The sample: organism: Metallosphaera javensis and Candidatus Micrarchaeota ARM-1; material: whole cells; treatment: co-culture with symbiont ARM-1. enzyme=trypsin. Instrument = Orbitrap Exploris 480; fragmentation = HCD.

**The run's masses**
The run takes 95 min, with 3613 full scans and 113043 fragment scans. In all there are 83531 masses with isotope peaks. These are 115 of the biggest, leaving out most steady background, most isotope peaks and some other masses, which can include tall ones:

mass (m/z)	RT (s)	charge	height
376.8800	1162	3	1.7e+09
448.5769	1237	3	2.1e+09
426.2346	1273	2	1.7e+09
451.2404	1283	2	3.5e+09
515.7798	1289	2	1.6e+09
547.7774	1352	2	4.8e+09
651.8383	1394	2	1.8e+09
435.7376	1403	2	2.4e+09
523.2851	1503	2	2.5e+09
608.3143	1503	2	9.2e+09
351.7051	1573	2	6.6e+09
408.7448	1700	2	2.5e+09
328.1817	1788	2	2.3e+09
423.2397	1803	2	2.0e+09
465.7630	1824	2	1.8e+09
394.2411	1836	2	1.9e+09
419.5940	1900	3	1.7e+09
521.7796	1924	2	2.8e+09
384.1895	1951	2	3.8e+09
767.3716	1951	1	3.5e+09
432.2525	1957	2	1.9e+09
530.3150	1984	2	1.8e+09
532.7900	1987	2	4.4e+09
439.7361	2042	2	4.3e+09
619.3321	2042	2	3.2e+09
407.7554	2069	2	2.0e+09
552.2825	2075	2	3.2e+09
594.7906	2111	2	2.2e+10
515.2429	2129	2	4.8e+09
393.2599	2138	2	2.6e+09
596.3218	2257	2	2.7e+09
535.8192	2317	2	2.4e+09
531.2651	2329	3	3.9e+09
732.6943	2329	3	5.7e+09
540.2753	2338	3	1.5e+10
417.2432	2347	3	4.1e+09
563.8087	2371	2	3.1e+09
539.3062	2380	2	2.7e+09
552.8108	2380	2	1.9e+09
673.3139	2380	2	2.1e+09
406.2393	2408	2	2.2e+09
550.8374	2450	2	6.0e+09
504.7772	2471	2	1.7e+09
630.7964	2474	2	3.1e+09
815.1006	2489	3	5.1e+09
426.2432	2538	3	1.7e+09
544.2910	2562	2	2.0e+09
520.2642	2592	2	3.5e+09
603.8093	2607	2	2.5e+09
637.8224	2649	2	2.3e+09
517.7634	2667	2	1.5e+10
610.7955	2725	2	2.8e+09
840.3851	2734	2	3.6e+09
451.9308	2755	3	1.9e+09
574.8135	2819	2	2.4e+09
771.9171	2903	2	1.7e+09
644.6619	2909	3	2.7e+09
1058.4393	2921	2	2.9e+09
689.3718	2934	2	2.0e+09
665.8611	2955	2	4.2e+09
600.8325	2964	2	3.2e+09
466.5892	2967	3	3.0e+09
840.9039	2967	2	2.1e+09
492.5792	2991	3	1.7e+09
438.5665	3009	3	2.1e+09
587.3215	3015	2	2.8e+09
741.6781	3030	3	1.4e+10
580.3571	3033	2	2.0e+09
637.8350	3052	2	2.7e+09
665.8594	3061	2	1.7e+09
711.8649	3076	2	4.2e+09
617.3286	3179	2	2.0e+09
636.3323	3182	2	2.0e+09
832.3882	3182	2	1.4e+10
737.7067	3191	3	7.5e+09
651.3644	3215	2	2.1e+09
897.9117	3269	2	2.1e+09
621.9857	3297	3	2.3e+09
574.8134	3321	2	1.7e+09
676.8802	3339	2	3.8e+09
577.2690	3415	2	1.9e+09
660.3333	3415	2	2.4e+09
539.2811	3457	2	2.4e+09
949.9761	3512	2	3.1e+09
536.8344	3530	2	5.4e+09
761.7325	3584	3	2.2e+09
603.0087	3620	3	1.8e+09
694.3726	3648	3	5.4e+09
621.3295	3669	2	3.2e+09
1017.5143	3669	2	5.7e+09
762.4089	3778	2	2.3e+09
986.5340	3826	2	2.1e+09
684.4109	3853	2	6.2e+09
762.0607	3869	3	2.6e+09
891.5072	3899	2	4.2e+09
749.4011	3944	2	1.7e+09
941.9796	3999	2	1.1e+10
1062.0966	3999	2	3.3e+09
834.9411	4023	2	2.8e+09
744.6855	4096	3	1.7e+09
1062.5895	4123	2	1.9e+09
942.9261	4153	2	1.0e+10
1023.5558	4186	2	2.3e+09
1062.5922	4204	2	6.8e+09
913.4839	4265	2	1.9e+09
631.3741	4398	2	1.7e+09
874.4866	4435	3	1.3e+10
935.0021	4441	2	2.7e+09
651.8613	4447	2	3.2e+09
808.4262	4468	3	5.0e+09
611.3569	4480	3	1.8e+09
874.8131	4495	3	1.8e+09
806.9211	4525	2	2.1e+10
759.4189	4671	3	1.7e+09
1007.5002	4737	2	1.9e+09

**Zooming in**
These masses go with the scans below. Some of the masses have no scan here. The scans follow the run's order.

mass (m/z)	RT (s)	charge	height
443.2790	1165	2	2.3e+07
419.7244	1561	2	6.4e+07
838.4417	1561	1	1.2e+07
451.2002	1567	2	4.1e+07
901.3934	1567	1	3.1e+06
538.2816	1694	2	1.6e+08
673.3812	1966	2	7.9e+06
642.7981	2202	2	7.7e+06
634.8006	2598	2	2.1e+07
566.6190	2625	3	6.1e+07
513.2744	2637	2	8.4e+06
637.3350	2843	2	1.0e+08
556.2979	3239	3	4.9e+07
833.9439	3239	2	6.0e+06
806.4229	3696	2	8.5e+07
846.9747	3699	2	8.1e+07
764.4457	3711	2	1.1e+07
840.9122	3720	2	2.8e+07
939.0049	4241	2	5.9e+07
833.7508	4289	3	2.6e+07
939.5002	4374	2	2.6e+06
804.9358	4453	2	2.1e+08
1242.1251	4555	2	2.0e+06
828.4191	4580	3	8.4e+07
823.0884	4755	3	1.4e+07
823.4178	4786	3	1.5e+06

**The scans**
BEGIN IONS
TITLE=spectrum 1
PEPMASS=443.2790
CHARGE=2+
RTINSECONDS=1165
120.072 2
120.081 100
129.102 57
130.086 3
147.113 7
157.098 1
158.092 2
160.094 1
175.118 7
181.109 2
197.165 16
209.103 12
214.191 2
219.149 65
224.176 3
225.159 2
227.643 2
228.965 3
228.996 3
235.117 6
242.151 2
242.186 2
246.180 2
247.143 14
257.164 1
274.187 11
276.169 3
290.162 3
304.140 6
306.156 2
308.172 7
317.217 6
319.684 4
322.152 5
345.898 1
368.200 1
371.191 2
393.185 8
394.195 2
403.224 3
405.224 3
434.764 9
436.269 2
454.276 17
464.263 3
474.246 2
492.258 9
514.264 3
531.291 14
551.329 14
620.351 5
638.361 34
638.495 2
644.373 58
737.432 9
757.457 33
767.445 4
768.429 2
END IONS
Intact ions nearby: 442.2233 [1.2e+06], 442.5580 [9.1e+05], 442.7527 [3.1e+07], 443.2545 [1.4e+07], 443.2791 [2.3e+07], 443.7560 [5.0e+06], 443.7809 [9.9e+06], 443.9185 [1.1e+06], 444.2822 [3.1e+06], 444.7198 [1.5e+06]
Marked peaks:
  175.12 y1+
  274.19 y2+
  531.29 y4+
  644.37 y5+
  757.46 y6+
  242.19 b2+
  158.09 y1-NH3+
  257.16 y2-NH3+
  514.26 y4-NH3+
  224.18 b2-H2O+
  225.16 b2-NH3+
  214.19 a2+
  434.76 precursor-NH3++
  371.19 internal IQE
Candidates, best first:
1. KIIQEVR (95%)

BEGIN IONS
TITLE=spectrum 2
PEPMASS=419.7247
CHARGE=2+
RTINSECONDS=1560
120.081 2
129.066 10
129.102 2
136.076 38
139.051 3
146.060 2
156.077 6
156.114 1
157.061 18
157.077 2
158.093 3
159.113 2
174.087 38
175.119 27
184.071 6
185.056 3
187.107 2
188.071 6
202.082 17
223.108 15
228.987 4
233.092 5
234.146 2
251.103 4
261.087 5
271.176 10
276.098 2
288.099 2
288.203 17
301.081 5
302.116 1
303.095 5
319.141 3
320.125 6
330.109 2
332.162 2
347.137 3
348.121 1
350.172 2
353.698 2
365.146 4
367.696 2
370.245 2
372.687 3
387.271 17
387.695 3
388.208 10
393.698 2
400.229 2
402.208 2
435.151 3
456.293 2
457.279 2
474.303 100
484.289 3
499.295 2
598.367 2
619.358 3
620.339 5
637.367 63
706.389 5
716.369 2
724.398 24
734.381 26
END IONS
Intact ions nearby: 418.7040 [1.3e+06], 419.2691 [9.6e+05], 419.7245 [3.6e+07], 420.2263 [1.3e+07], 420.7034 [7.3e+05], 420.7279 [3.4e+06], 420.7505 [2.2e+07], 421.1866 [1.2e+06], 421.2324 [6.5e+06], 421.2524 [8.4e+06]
Marked peaks:
  175.12 y1+
  288.20 y2+
  387.27 y3+
  474.30 y4+
  637.37 y5+
  724.40 y6+
  202.08 b2+
  365.15 b3+
  158.09 y1-NH3+
  271.18 y2-NH3+
  370.25 y3-NH3+
  456.29 y4-H2O+
  457.28 y4-NH3+
  619.36 y5-H2O+
  620.34 y5-NH3+
  706.39 y6-H2O+
  353.70 y6-H2O++
  184.07 b2-H2O+
  185.06 b2-NH3+
  347.14 b3-H2O+
  348.12 b3-NH3+
  435.15 b4-NH3+
  174.09 a2+
  159.11 internal SV-CO
  187.11 internal SV
  223.11 internal SY-CO
  233.09 internal SY-H2O
  251.10 internal SY
  332.16 internal YSV-H2O
  350.17 internal YSV
  136.08 imm. Y
Candidates, best first:
1. NSYSVLR (99%)

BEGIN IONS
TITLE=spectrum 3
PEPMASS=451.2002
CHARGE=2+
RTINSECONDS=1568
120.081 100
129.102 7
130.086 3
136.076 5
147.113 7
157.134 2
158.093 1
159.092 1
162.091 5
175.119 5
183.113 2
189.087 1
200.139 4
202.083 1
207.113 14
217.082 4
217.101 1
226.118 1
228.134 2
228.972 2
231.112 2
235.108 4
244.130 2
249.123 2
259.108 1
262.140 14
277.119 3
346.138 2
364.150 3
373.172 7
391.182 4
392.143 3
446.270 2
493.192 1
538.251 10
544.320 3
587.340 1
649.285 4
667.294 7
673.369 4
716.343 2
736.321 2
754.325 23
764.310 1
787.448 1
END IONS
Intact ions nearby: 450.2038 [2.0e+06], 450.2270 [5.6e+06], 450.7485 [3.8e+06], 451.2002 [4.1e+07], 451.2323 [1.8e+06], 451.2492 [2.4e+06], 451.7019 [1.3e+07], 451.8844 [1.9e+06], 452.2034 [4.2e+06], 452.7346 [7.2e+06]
Marked peaks:
  147.11 y1+
  262.14 y2+
  391.18 y3+
  538.25 y4+
  667.29 y5+
  754.33 y6+
  235.11 b2+
  364.15 b3+
  129.10 y1-H2O+
  130.09 y1-NH3+
  244.13 y2-H2O+
  373.17 y3-H2O+
  649.29 y5-H2O+
  736.32 y6-H2O+
  346.14 b3-H2O+
  207.11 a2+
  189.09 internal SE-CO
  217.08 internal SE
  249.12 internal EF-CO
  259.11 internal EF-H2O
  277.12 internal EF
  392.14 internal FED
  493.19 internal SEFE
  120.08 imm. F
Candidates, best first:
1. FSEFEDK (99%)

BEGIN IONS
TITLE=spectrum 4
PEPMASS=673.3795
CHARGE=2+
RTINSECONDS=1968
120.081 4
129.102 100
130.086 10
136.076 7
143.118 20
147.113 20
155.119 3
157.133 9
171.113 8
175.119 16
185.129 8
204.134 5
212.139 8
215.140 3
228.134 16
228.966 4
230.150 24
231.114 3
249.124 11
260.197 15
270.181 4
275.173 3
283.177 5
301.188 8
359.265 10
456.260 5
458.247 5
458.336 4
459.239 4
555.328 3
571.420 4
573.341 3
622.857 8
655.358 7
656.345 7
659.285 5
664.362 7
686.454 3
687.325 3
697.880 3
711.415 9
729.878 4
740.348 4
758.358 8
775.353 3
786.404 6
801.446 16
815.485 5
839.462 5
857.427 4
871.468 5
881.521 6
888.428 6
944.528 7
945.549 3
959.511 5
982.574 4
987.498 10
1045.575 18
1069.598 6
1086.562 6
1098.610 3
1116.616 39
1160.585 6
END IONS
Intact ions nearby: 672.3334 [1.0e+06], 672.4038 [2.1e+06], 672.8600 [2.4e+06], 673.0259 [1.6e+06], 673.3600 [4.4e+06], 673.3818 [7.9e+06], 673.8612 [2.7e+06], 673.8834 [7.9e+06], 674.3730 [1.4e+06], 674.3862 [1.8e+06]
Marked peaks:
  147.11 y1+
  260.20 y2+
  359.27 y3+
  458.34 y4+
  571.42 y5+
  686.45 y6+
  815.49 y7+
  944.53 y8+
  1045.58 y9+
  1116.62 y10+
  622.86 y11++
  230.15 b2+
  301.19 b3+
  775.35 b7+
  888.43 b8+
  987.50 b9+
  1086.56 b10+
  129.10 y1-H2O+
  130.09 y1-NH3+
  1098.61 y10-H2O+
  212.14 b2-H2O+
  283.18 b3-H2O+
  959.51 a9+
Candidates, best first:
1. TKATEEDLVVLK (99%)
Likely also present: EFSTGLGVVHTAK (2+, m/z 673.36): y5+ 555.33, y7+ 711.42, y9+ 881.52, y10+ 982.57, y11+ 1069.60

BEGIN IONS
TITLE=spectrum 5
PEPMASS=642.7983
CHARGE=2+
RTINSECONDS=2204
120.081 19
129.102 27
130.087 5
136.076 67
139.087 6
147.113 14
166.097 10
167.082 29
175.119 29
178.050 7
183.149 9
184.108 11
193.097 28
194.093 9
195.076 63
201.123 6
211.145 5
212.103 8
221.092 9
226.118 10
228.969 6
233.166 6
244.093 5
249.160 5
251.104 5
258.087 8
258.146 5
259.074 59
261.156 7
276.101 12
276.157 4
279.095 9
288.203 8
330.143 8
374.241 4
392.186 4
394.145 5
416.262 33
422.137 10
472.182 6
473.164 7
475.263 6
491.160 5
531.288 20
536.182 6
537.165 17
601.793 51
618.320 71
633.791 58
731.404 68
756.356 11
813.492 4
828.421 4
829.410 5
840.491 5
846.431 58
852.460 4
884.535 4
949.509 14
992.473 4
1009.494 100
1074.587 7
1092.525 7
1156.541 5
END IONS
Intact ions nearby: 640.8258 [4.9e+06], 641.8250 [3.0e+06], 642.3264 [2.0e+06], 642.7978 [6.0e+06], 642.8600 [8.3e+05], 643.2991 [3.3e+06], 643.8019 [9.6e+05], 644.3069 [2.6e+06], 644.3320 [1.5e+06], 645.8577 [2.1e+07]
Marked peaks:
  175.12 y1+
  288.20 y2+
  416.26 y3+
  531.29 y4+
  618.32 y5+
  731.40 y6+
  846.43 y7+
  1009.49 y8+
  276.10 b2+
  828.42 y7-H2O+
  829.41 y7-NH3+
  992.47 y8-NH3+
  1092.53 y9-CH4SO+
  212.10 b2-CH4SO+
  258.09 b2-H2O+
  259.07 b2-NH3+
  422.14 b3-NH3+
  536.18 b4-H2O+
  537.17 b4-NH3+
  633.79 precursor-H2O++
  201.12 internal LS
  244.09 internal DQ
  251.10 internal YD-CO
  279.10 internal YD
  136.08 imm. Y
Candidates, best first:
1. QM[Oxidation]YDLSDQIR (99%)

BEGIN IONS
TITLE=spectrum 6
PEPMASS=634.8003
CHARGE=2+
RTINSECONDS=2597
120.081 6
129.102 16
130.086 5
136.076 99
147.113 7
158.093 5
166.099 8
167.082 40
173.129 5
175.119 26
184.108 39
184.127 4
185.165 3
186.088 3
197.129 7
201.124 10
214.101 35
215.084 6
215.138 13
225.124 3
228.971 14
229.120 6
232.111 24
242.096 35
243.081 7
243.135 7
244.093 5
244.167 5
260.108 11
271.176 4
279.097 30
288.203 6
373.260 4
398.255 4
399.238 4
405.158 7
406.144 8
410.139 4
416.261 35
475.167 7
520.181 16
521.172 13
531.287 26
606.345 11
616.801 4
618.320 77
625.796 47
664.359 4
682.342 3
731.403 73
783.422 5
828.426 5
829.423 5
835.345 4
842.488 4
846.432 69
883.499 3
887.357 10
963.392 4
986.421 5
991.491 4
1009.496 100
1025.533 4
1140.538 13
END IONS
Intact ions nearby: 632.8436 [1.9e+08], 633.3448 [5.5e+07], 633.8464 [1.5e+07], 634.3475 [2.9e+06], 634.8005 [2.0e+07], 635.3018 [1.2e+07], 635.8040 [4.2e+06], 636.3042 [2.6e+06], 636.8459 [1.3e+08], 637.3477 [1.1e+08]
Compared with scan 5, this peptide measures about 16.00 Da lighter. Recurring here: scan 5's y1+, y2+, y3+, y4+, y5+, y6+, y7+ and y8+. Moved by the same mass: scan 5's b2+ to 260.11.
Marked peaks:
  175.12 y1+
  288.20 y2+
  416.26 y3+
  531.29 y4+
  618.32 y5+
  731.40 y6+
  846.43 y7+
  1009.50 y8+
  1140.54 y9+
  260.11 b2+
  158.09 y1-NH3+
  271.18 y2-NH3+
  399.24 y3-NH3+
  828.43 y7-H2O+
  991.49 y8-H2O+
  242.10 b2-H2O+
  243.08 b2-NH3+
  405.16 b3-H2O+
  406.14 b3-NH3+
  520.18 b4-H2O+
  521.17 b4-NH3+
  963.39 b8-H2O+
  232.11 a2+
  625.80 precursor-H2O++
  173.13 internal LS-CO
  201.12 internal LS
  229.12 internal DL
  244.09 internal DQ
  279.10 internal YD
  410.14 internal MYD
  136.08 imm. Y
Candidates, best first:
1. QMYDLSDQIR (99%)

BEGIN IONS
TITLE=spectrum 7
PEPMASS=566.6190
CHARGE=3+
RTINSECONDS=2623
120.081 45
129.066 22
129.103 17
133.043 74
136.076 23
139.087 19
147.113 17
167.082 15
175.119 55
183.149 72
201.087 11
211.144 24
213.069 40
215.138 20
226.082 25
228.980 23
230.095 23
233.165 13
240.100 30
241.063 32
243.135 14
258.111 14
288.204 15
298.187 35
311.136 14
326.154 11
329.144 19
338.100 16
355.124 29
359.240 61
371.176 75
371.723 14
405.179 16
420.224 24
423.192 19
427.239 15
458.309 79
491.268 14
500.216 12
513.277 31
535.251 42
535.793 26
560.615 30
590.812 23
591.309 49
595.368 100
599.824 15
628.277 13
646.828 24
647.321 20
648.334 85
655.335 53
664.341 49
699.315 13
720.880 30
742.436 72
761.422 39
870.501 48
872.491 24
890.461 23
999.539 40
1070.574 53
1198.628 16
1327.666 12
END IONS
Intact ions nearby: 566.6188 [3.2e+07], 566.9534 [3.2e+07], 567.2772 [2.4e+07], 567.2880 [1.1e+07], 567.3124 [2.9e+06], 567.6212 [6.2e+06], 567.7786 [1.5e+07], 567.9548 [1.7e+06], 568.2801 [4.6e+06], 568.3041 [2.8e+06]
Marked peaks:
  175.12 y1+
  288.20 y2+
  359.24 y3+
  458.31 y4+
  595.37 y5+
  298.19 y5++
  742.44 y6+
  371.72 y6++
  870.50 y7+
  999.54 y8+
  1070.57 y9+
  535.79 y9++
  1198.63 y10+
  599.82 y10++
  1327.67 y11+
  664.34 y11++
  720.88 y12++
  513.28 y13+++
  371.18 b3+
  500.22 b4+
  628.28 b5+
  699.32 b6+
  427.24 y7-NH3++
  491.27 y8-H2O++
  590.81 y10-H2O++
  591.31 y10-NH3++
  655.34 y11-H2O++
  133.04 a1+
  230.10 a2+
  560.62 precursor-H2O+++
  183.15 internal PI-CO
  201.09 internal AE
  211.14 internal PI
  215.14 internal IE-CO
  240.10 internal EQ-H2O
  243.14 internal IE
  258.11 internal EQ
  311.14 internal EQA-H2O
  329.14 internal EQA
  405.18 internal EQF
  120.08 imm. F
Candidates, best first:
1. C[Carbamidomethyl]PIEQAEQFHVALR (99%)

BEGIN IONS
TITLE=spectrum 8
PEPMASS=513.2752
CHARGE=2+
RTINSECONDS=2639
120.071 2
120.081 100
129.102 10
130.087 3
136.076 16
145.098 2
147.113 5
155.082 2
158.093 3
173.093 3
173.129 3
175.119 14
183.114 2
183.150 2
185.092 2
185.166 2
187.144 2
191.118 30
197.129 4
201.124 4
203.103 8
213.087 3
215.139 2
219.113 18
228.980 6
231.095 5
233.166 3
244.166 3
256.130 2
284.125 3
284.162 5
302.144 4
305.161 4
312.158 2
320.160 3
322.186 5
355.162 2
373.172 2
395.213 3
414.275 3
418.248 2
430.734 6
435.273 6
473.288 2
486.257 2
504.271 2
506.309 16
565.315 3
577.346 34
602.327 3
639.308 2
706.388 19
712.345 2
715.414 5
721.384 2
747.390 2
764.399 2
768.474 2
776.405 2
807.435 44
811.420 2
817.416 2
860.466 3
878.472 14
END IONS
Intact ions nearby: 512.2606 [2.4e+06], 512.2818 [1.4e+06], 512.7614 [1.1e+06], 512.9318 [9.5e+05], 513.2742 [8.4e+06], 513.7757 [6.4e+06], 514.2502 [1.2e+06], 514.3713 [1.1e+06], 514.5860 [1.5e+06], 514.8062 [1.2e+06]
Marked peaks:
  175.12 y1+
  322.19 y2+
  435.27 y3+
  506.31 y4+
  577.35 y5+
  706.39 y6+
  807.44 y7+
  878.47 y8+
  219.11 b2+
  320.16 b3+
  158.09 y1-NH3+
  305.16 y2-NH3+
  418.25 y3-NH3+
  395.21 y7-H2O++
  860.47 y8-H2O+
  430.73 y8-H2O++
  191.12 a2+
  504.27 precursor-H2O++
  145.10 internal AT-CO
  155.08 internal AT-H2O
  173.09 internal AT
  203.10 internal TE-CO
  213.09 internal TE-H2O
  231.10 internal TE
  373.17 internal ATEA
  120.08 imm. F
Candidates, best first:
1. FATEAAIFR (99%)

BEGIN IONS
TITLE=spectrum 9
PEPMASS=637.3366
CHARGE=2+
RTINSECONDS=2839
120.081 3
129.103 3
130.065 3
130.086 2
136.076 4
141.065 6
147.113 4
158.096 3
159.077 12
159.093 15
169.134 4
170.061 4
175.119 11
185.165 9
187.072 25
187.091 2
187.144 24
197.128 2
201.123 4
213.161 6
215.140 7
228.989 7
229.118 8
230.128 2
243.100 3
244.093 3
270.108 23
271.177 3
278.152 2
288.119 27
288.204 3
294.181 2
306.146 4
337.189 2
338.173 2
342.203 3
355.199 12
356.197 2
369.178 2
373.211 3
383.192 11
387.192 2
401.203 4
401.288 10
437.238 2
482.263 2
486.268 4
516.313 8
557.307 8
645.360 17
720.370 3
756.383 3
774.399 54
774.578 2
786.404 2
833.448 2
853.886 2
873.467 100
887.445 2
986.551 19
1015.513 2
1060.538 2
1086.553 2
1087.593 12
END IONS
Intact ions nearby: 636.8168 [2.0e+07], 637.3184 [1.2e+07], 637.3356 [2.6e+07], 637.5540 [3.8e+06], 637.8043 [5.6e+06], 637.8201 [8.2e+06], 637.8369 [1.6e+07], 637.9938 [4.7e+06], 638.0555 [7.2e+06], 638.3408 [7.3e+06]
Marked peaks:
  175.12 y1+
  288.20 y2+
  401.29 y3+
  516.31 y4+
  645.36 y5+
  774.40 y6+
  873.47 y7+
  437.24 y7++
  986.55 y8+
  1087.59 y9+
  187.07 b2+
  288.12 b3+
  401.20 b4+
  271.18 y2-NH3+
  756.38 y6-H2O+
  270.11 b3-H2O+
  383.19 b4-H2O+
  482.26 b5-H2O+
  159.08 a2+
  373.21 a4+
  185.17 internal IV-CO
  187.14 internal TI-CO
  197.13 internal TI-H2O
  201.12 internal VE-CO
  213.16 internal IV
  215.14 internal TI
  229.12 internal VE
  342.20 internal IVE
Candidates, best first:
1. GETIVEEDIIR (99%)

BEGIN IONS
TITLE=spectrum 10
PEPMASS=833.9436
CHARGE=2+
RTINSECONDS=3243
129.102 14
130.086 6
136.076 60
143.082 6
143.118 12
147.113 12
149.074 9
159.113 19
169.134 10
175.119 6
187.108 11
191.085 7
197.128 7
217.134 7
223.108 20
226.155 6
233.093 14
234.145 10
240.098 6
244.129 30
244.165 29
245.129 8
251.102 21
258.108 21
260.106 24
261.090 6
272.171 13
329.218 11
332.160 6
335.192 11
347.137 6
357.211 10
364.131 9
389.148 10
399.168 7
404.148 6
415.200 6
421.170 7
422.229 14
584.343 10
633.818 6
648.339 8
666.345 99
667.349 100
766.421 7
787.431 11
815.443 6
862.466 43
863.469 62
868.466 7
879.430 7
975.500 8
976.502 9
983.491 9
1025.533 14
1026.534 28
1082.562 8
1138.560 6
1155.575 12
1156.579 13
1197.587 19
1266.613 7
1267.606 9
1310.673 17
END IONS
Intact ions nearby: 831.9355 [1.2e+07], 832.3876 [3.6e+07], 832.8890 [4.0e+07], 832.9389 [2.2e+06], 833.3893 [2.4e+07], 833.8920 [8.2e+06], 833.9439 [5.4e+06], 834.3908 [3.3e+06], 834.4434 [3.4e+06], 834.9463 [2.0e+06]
Marked peaks:
  147.11 y1+
  244.17 y2+
  584.34 y6+
  868.47 y8+
  983.49 y9+
  1082.56 y10+
  1197.59 y11+
  1310.67 y12+
  187.11 b2+
  244.13 b3+
  357.21 b4+
  129.10 y1-H2O+
  130.09 y1-NH3+
  226.16 y2-H2O+
  159.11 a2+
  329.22 a4+
Candidates, best first:
1. SVGIIDVDFHGPSVPK (99%)

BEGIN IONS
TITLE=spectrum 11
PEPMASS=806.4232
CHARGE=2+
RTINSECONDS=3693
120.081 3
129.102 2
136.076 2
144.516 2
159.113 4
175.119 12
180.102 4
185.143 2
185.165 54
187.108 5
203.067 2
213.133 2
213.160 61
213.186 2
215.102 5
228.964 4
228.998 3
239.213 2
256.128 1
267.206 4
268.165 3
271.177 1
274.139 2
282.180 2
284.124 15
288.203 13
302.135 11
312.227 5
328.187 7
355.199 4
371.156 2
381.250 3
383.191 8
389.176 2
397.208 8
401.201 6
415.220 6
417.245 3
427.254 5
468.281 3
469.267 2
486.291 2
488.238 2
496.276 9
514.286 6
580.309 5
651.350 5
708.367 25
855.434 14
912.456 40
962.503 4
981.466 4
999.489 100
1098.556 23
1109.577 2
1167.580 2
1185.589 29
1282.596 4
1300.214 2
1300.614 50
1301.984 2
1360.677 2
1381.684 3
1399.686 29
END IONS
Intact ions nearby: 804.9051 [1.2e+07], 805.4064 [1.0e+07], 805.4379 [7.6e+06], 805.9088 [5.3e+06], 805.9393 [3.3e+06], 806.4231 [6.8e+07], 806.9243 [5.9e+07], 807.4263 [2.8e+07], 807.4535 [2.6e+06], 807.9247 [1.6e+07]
Marked peaks:
  175.12 y1+
  288.20 y2+
  417.25 y3+
  580.31 y4+
  651.35 y5+
  708.37 y6+
  855.43 y7+
  912.46 y8+
  999.49 y9+
  1098.56 y10+
  1185.59 y11+
  1300.61 y12+
  1399.69 y13+
  213.16 b2+
  312.23 b3+
  427.25 b4+
  514.29 b5+
  271.18 y2-NH3+
  1167.58 y11-H2O+
  1282.60 y12-H2O+
  1381.68 y13-H2O+
  496.28 b5-H2O+
  185.17 a2+
  486.29 a5+
  159.11 internal SV-CO
  187.11 internal SV
  203.07 internal DS
  215.10 internal VD
  256.13 internal SVS-H2O
  274.14 internal SVS
  284.12 internal VDS-H2O
  302.14 internal VDS
  328.19 internal LVD
  401.20 internal VDSV
  415.22 internal LVDS
  120.08 imm. F
  136.08 imm. Y
Candidates, best first:
1. VLVDSVSGFGAYEIR (99%)

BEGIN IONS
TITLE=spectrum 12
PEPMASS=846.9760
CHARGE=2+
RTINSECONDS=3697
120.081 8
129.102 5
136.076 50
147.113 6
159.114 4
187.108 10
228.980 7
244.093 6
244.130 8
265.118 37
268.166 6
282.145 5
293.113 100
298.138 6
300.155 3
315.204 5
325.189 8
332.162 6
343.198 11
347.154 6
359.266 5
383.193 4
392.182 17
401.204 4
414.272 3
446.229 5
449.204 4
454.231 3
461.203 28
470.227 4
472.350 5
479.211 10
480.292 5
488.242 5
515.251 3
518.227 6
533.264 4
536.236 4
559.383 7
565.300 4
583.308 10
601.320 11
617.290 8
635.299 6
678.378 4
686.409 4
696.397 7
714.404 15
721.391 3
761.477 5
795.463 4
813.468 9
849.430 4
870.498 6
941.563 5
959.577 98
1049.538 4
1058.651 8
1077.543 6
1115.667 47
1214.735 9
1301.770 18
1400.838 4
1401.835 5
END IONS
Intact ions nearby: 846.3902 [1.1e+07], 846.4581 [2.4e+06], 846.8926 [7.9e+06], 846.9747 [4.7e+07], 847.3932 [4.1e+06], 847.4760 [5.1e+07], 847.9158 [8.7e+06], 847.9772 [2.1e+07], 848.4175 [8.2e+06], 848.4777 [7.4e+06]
Marked peaks:
  147.11 y1+
  359.27 y3+
  472.35 y4+
  559.38 y5+
  761.48 y7+
  959.58 y9+
  480.29 y9++
  1058.65 y10+
  1115.67 y11+
  1214.74 y12+
  1301.77 y13+
  1400.84 y14+
  293.11 b2+
  392.18 b3+
  479.21 b4+
  635.30 b6+
  129.10 y1-H2O+
  941.56 y9-H2O+
  461.20 b4-H2O+
  617.29 b6-H2O+
  265.12 a2+
  159.11 internal VS-CO
  187.11 internal VS
  244.13 internal SVG
  282.15 internal PTT-H2O
  300.16 internal PTT
  343.20 internal VSVG
  401.20 internal PTTT
  601.32 internal PTTTSL
  136.08 imm. Y
  1401.84 y14+ isotope
Candidates, best first:
1. YEVSVGVPTTTSLLVK (99%)

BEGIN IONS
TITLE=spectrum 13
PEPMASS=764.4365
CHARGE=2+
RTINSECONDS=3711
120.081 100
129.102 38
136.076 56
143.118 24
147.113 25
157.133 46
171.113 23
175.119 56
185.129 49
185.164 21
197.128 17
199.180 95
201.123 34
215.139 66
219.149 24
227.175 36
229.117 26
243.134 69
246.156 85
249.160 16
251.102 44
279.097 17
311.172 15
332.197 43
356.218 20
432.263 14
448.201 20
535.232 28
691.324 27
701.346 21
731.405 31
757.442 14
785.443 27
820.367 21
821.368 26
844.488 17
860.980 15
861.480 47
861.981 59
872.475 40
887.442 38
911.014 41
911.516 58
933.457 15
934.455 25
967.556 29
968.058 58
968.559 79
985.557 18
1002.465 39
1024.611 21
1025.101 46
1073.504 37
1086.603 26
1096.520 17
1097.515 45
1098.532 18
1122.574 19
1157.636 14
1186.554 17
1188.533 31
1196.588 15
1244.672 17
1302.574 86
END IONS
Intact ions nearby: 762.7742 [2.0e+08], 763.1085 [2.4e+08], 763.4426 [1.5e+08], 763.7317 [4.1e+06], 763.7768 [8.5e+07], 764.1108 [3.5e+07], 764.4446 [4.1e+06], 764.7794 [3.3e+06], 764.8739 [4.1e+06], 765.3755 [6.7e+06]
Marked peaks: no ion series assigned
Candidates, best first: unknown

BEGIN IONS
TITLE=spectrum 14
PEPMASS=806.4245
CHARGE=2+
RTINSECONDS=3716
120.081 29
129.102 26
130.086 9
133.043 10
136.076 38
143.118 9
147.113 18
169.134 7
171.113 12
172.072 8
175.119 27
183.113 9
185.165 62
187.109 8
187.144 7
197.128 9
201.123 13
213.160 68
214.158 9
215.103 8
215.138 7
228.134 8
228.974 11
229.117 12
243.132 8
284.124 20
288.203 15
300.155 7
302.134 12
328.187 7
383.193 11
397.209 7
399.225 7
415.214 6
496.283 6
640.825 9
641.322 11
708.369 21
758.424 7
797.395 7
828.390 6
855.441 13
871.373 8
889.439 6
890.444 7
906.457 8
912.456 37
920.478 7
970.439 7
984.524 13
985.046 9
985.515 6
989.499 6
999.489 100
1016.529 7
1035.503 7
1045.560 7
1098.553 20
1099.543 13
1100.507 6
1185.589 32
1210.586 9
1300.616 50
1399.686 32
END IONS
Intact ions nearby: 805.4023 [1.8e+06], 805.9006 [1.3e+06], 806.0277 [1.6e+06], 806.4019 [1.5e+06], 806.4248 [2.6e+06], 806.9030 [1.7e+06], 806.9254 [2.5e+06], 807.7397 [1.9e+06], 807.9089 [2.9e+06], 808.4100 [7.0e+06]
Same precursor as scan 11 and at about the same time. The peaks in common include that scan's y6+, y7+, y8+, y9+, y10+, y11+, y12+ and y13+.
Marked peaks:
  175.12 y1+
  288.20 y2+
  708.37 y6+
  855.44 y7+
  912.46 y8+
  999.49 y9+
  1098.55 y10+
  1185.59 y11+
  1300.62 y12+
  1399.69 y13+
  213.16 b2+
  185.17 a2+
  187.11 internal SV
  215.10 internal VD
  215.14 internal EI-CO
  243.13 internal EI
  284.12 internal VDS-H2O
  302.13 internal VDS
  328.19 internal LVD
  120.08 imm. F
  136.08 imm. Y
Candidates, best first:
1. VLVDSVSGFGAYEIR (99%)

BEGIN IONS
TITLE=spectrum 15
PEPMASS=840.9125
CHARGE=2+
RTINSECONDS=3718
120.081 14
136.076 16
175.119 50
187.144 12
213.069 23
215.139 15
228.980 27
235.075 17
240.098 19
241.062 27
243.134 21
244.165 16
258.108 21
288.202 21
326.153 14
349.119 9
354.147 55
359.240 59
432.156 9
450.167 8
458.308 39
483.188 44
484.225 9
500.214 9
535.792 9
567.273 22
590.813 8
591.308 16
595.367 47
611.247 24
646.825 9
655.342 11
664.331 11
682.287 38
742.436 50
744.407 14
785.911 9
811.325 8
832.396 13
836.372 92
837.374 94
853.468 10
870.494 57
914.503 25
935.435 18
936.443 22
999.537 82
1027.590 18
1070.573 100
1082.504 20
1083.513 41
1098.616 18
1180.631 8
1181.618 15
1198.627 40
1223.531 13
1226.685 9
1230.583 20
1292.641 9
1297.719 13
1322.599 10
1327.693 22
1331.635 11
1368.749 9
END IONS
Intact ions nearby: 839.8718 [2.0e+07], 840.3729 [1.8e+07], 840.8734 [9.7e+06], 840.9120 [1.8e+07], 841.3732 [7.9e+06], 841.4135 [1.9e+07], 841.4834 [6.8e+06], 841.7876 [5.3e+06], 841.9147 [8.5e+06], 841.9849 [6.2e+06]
Against scan 7, this peptide measures about 17.02 Da lighter. Recurring here: scan 7's y4+, y5+, y6+, y7+, y8+, y9+, y9++ and y10+. Moved by the same mass: scan 7's b3+ to 354.15, b4+ to 483.19, b5+ to 611.25, b6+ to 682.29.
Marked peaks:
  175.12 y1+
  288.20 y2+
  359.24 y3+
  458.31 y4+
  595.37 y5+
  742.44 y6+
  870.49 y7+
  999.54 y8+
  1070.57 y9+
  535.79 y9++
  1198.63 y10+
  241.06 b2+
  354.15 b3+
  483.19 b4+
  611.25 b5+
  682.29 b6+
  811.33 b7+
  1322.60 b11+
  853.47 y7-NH3+
  1180.63 y10-H2O+
  1181.62 y10-NH3+
  590.81 y10-H2O++
  591.31 y10-NH3++
  655.34 y11-H2O++
  213.07 a2+
  326.15 a3+
  832.40 precursor-NH3++
  215.14 internal IE-CO
  240.10 internal EQ-H2O
  243.13 internal IE
  258.11 internal EQ
  120.08 imm. F
Candidates, best first:
1. C[Pyro-carbamidomethyl]PIEQAEQFHVALR (75%)

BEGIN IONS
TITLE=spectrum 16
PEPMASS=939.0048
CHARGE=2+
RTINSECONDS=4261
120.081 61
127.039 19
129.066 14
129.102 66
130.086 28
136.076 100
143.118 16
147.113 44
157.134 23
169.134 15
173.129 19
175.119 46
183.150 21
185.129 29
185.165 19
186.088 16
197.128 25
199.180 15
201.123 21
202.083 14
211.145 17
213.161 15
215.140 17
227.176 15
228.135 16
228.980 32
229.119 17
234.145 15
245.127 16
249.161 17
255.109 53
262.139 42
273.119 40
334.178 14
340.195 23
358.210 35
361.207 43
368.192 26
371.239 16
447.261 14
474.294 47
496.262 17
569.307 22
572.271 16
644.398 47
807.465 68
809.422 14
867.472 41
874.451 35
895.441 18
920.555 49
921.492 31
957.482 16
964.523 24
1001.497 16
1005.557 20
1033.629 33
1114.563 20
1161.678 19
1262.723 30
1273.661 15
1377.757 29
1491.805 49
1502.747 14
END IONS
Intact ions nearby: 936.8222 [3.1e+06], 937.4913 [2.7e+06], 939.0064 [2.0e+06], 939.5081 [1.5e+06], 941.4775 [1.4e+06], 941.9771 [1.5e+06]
Marked peaks:
  147.11 y1+
  262.14 y2+
  361.21 y3+
  474.29 y4+
  644.40 y6+
  807.47 y7+
  920.56 y8+
  1033.63 y9+
  1161.68 y10+
  1262.72 y11+
  1377.76 y12+
  1491.81 y13+
  129.07 b2+
  186.09 b3+
  273.12 b4+
  957.48 b10+
  129.10 y1-H2O+
  130.09 y1-NH3+
  255.11 b4-H2O+
  368.19 b5-H2O+
  173.13 internal SI-CO
  185.17 internal IV-CO
  199.18 internal LI-CO
  201.12 internal SI
  202.08 internal GGS
  213.16 internal IV
  227.18 internal LI
  228.14 internal IN
  334.18 internal IYG
  447.26 internal LIYG
  136.08 imm. Y
Candidates, best first:
1. AGGSINDTQLIYGIIVDK (99%)

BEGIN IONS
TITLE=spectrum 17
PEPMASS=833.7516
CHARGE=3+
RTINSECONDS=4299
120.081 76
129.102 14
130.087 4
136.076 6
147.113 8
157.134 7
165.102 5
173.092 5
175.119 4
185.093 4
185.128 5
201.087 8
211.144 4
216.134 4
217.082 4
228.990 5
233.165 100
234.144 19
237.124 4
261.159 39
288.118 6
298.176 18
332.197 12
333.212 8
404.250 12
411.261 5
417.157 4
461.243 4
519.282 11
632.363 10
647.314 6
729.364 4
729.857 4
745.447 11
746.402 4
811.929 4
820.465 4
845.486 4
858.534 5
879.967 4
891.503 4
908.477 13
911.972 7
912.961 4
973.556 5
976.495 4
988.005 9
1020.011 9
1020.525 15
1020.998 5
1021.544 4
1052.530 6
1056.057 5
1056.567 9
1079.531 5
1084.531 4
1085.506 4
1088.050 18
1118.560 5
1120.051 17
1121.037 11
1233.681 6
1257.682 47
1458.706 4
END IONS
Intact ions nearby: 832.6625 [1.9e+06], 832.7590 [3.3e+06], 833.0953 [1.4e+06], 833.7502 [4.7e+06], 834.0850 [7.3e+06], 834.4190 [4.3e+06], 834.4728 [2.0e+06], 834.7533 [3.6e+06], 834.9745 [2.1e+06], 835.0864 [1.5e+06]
Marked peaks:
  147.11 y1+
  234.14 y2+
  333.21 y3+
  404.25 y4+
  519.28 y5+
  632.36 y6+
  745.45 y7+
  858.53 y8+
  973.56 y9+
  1233.68 y11+
  811.93 y14++
  911.97 y16++
  976.50 y17++
  1020.01 y18++
  1084.53 y19++
  1120.05 y20++
  261.16 b2+
  332.20 b3+
  461.24 b4+
  129.10 y1-H2O+
  130.09 y1-NH3+
  216.13 y2-H2O+
  879.97 y16-CH4SO++
  988.01 y18-CH4SO++
  1052.53 y19-CH4SO++
  1088.05 y20-CH4SO++
  233.17 a2+
  157.13 internal IA-CO
  173.09 internal AE-CO
  185.13 internal IA
  201.09 internal AE
  217.08 internal ES
  288.12 internal AES
  120.08 imm. F
Candidates, best first:
1. FIAESEAEM[Oxidation]NKIM[Oxidation]DIIIDAVSK (99%)

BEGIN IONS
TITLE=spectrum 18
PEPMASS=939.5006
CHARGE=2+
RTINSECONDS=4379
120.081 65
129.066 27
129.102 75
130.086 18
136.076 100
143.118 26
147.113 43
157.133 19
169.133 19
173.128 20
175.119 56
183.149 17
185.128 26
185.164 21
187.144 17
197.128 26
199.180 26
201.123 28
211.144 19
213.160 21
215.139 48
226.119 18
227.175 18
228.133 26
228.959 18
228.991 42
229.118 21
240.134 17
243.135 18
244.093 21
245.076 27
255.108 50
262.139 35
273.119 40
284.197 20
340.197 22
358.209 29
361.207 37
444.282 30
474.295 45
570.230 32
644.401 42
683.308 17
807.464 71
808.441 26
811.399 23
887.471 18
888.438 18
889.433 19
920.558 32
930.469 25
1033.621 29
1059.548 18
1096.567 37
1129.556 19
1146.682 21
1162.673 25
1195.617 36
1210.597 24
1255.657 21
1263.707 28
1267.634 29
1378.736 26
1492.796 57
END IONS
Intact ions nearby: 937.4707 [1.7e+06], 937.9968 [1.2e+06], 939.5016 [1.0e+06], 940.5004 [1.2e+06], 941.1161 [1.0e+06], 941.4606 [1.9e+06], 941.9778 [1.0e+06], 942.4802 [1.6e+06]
Compared with scan 16, the neutral mass is about 0.99 Da heavier. The peaks in common include scan 16's y1+, y2+, y3+, y4+, y6+, y7+, y8+ and y9+. Moved by the same mass: scan 16's y10+ to 1162.67, y11+ to 1263.71, y12+ to 1378.74, y13+ to 1492.80.
Marked peaks:
  147.11 y1+
  262.14 y2+
  361.21 y3+
  474.30 y4+
  644.40 y6+
  807.46 y7+
  920.56 y8+
  1033.62 y9+
  1162.67 y10+
  1263.71 y11+
  1378.74 y12+
  1492.80 y13+
  129.07 b2+
  273.12 b4+
  129.10 y1-H2O+
  130.09 y1-NH3+
  255.11 b4-H2O+
  284.20 internal GII
  136.08 imm. Y
Candidates, best first:
1. AGGSINDTQ[Deamidated]LIYGIIVDK (99%)

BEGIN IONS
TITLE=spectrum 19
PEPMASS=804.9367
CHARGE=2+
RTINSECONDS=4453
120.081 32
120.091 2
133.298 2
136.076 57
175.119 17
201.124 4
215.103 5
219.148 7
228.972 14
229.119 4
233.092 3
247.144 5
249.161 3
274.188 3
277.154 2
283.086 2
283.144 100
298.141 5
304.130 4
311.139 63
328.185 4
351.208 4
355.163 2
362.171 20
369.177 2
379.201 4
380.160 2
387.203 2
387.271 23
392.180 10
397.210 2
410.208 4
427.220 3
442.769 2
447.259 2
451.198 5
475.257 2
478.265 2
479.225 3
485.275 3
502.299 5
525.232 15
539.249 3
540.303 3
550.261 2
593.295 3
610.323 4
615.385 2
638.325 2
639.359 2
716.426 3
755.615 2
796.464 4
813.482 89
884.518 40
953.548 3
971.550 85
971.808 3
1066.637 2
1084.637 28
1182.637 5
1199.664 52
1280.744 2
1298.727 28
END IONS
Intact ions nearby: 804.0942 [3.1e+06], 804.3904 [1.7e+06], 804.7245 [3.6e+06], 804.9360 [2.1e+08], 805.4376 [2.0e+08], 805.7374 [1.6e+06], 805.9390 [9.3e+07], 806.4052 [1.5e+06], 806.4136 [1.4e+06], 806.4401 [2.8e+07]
Marked peaks:
  175.12 y1+
  274.19 y2+
  387.27 y3+
  502.30 y4+
  615.39 y5+
  716.43 y6+
  813.48 y7+
  884.52 y8+
  971.55 y9+
  1084.64 y10+
  1199.66 y11+
  1298.73 y12+
  311.14 b2+
  410.21 b3+
  525.23 b4+
  638.33 b5+
  485.28 y4-NH3+
  796.46 y7-NH3+
  953.55 y9-H2O+
  1182.64 y11-NH3+
  283.14 a2+
  610.32 a5+
  201.12 internal LS
  215.10 internal VD
  219.15 internal FV-CO
  229.12 internal DL
  247.14 internal FV
  328.19 internal VDL
  362.17 internal FVD
  427.22 internal PTLD
  475.26 internal FVDL
  540.30 internal PTLDL
  120.08 imm. F
  136.08 imm. Y
Candidates, best first:
1. YFVDLSAPTLDLVR (99%)

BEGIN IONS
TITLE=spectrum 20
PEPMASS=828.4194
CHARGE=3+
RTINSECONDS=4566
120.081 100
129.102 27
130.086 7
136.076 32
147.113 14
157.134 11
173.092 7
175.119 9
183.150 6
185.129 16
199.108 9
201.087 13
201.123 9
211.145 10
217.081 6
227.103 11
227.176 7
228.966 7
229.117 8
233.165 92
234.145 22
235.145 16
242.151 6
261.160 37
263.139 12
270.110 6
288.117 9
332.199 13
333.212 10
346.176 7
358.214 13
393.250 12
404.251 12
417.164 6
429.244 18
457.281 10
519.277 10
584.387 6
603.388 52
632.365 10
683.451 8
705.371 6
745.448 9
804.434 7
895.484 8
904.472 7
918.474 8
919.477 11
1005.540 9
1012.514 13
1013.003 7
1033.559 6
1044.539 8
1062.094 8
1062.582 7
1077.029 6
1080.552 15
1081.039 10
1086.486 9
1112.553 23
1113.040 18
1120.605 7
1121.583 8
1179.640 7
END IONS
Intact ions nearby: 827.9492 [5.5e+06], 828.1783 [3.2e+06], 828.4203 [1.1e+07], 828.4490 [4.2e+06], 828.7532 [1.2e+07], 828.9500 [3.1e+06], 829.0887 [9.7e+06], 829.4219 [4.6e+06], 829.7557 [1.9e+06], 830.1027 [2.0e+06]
Relative to scan 17, the neutral mass is about 16.00 Da lighter. The peaks in common include that scan's b3+, y1+, y2+, y3+, y4+, y5+, y6+ and y7+.
Marked peaks:
  147.11 y1+
  234.15 y2+
  333.21 y3+
  404.25 y4+
  519.28 y5+
  632.37 y6+
  745.45 y7+
  1120.61 y10+
  261.16 b2+
  332.20 b3+
  129.10 y1-H2O+
  130.09 y1-NH3+
  233.17 a2+
  270.11 internal AES-H2O
  288.12 internal AES
  417.16 internal AESE
  120.08 imm. F
Candidates, best first:
1. FIAESEAEMNKIM[Oxidation]DIIIDAVSK (85%)

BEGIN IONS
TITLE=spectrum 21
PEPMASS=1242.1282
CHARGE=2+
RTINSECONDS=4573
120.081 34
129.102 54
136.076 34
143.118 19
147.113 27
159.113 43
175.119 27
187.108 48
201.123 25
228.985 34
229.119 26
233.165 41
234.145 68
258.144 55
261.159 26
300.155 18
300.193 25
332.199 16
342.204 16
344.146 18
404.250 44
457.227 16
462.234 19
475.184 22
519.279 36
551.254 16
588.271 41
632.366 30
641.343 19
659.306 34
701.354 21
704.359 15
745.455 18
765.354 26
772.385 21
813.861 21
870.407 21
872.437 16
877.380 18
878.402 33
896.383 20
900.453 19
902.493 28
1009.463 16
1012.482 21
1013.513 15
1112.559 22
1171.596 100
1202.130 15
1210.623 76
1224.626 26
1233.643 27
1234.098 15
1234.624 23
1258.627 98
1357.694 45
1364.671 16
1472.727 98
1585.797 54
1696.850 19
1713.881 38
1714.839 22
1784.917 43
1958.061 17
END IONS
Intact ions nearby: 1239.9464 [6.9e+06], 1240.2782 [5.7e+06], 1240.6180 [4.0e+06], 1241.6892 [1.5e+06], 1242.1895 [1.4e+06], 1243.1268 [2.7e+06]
Same neutral mass as scan 20, at another charge and at about the same time. The peaks in common include that scan's b2+, b3+, y1+, y2+, y4+, y5+, y6+ and y7+.
Marked peaks:
  147.11 y1+
  234.15 y2+
  404.25 y4+
  519.28 y5+
  632.37 y6+
  745.46 y7+
  261.16 b2+
  332.20 b3+
  877.38 b8+
  129.10 y1-H2O+
  659.31 b6-H2O+
  233.17 a2+
  120.08 imm. F
Candidates, best first:
1. FIAESEAEMNKIM[Oxidation]DIIIDAVSK (65%)
2. FIAESEAEM[Oxidation]NKIMDIIIDAVSK (25%)

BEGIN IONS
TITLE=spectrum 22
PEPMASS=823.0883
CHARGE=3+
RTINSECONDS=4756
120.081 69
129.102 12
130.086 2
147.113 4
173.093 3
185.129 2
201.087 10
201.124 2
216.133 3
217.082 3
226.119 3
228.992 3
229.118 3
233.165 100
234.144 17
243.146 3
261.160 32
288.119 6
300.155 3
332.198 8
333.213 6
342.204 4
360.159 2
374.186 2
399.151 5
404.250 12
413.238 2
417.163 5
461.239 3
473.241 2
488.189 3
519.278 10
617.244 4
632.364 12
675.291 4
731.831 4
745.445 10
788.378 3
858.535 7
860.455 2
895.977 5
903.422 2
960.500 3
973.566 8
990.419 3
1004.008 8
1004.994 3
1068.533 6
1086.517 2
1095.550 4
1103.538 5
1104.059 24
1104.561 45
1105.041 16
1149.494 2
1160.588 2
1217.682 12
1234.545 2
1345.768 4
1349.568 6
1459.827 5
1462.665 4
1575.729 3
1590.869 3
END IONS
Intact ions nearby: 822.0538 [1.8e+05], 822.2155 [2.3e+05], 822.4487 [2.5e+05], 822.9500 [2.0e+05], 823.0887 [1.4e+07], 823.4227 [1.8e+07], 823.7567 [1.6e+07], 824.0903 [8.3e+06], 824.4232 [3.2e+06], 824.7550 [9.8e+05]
Relative to scan 20, this peptide measures about 15.99 Da lighter. The peaks in common include scan 20's b3+, y1+, y2+, y3+, y4+, y5+, y6+ and y7+.
Marked peaks:
  147.11 y1+
  234.14 y2+
  333.21 y3+
  404.25 y4+
  519.28 y5+
  632.36 y6+
  745.45 y7+
  858.54 y8+
  973.57 y9+
  1217.68 y11+
  1345.77 y12+
  1459.83 y13+
  1590.87 y14+
  860.46 y15++
  895.98 y16++
  960.50 y17++
  1004.01 y18++
  1068.53 y19++
  1104.06 y20++
  1160.59 y21++
  261.16 b2+
  332.20 b3+
  461.24 b4+
  129.10 y1-H2O+
  130.09 y1-NH3+
  216.13 y2-H2O+
  1095.55 y20-NH3++
  243.15 b2-H2O+
  990.42 b9-H2O+
  233.17 a2+
  173.09 internal AE-CO
  185.13 internal IA
  201.09 internal AE
  201.12 internal DI-CO
  217.08 internal ES
  229.12 internal DI
  288.12 internal AES
  300.16 internal IDA
  342.20 internal DII
  360.16 internal IMD
  374.19 internal MNK
  413.24 internal IIDA
  417.16 internal AESE
  473.24 internal IMDI
  120.08 imm. F
  1104.56 y20++ isotope
Candidates, best first:
1. FIAESEAEMNKIMDIIIDAVSK (99%)

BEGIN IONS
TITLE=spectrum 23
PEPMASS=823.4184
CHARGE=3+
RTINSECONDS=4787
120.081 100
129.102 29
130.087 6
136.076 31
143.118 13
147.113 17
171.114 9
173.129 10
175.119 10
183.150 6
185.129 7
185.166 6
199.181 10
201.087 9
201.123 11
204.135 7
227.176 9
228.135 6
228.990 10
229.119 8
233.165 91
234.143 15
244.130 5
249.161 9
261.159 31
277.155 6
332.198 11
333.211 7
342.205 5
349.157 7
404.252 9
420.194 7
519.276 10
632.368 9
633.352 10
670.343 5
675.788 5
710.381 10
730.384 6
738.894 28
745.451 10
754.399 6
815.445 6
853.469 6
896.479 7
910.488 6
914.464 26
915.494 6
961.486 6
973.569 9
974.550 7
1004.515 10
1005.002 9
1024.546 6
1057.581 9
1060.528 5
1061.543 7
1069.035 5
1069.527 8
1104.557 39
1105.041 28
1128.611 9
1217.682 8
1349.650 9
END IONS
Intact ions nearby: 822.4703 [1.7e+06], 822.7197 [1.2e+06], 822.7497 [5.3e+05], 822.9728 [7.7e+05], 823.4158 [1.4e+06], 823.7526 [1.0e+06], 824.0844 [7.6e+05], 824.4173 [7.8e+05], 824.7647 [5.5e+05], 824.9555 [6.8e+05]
Compared with scan 22, this peptide measures about 0.99 Da heavier. Shared peaks include that scan's y2+, y3+, y4+, y5+, y6+, y7+, y9+ and y11+. Shifted by that mass, divided by the ion's charge: that scan's y16++ to 896.48, y18++ to 1004.52, y19++ to 1069.04, y20++ to 1104.56.
Marked peaks:
  147.11 y1+
  234.14 y2+
  333.21 y3+
  404.25 y4+
  519.28 y5+
  632.37 y6+
  745.45 y7+
  973.57 y9+
  1217.68 y11+
  896.48 y16++
  1004.52 y18++
  1069.04 y19++
  1104.56 y20++
  261.16 b2+
  332.20 b3+
  129.10 y1-H2O+
  130.09 y1-NH3+
  1060.53 y19-NH3++
  233.17 a2+
  143.12 internal AV-CO
  171.11 internal AV
  185.13 internal IA
  199.18 internal II-CO
  201.09 internal AE
  201.12 internal DI-CO
  227.18 internal II
  229.12 internal DI
  244.13 internal N[Deamidated]K
  342.21 internal DII
  120.08 imm. F
Candidates, best first:
1. FIAESEAEMN[Deamidated]KIMDIIIDAVSK (90%)

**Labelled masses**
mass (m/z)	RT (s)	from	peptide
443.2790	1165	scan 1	KIIQEVR
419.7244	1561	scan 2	NSYSVLR
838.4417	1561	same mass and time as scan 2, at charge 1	NSYSVLR
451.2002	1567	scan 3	FSEFEDK
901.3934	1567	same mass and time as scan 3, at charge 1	FSEFEDK
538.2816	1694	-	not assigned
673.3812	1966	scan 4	TKATEEDLVVLK
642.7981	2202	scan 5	QM[Oxidation]YDLSDQIR
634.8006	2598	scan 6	QMYDLSDQIR
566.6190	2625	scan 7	C[Carbamidomethyl]PIEQAEQFHVALR
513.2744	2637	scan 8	FATEAAIFR
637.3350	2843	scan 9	GETIVEEDIIR
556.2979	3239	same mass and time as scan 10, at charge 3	SVGIIDVDFHGPSVPK
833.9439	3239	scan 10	SVGIIDVDFHGPSVPK
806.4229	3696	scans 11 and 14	VLVDSVSGFGAYEIR
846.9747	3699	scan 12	YEVSVGVPTTTSLLVK
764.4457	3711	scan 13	not assigned
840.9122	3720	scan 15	C[Pyro-carbamidomethyl]PIEQAEQFHVALR (uncertain)
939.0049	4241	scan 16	AGGSINDTQLIYGIIVDK
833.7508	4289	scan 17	FIAESEAEM[Oxidation]NKIM[Oxidation]DIIIDAVSK
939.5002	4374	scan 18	AGGSINDTQ[Deamidated]LIYGIIVDK
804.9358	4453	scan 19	YFVDLSAPTLDLVR
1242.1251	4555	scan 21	FIAESEAEMNKIM[Oxidation]DIIIDAVSK (site uncertain)
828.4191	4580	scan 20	FIAESEAEMNKIM[Oxidation]DIIIDAVSK
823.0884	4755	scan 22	FIAESEAEMNKIMDIIIDAVSK
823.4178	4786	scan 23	FIAESEAEMN[Deamidated]KIMDIIIDAVSK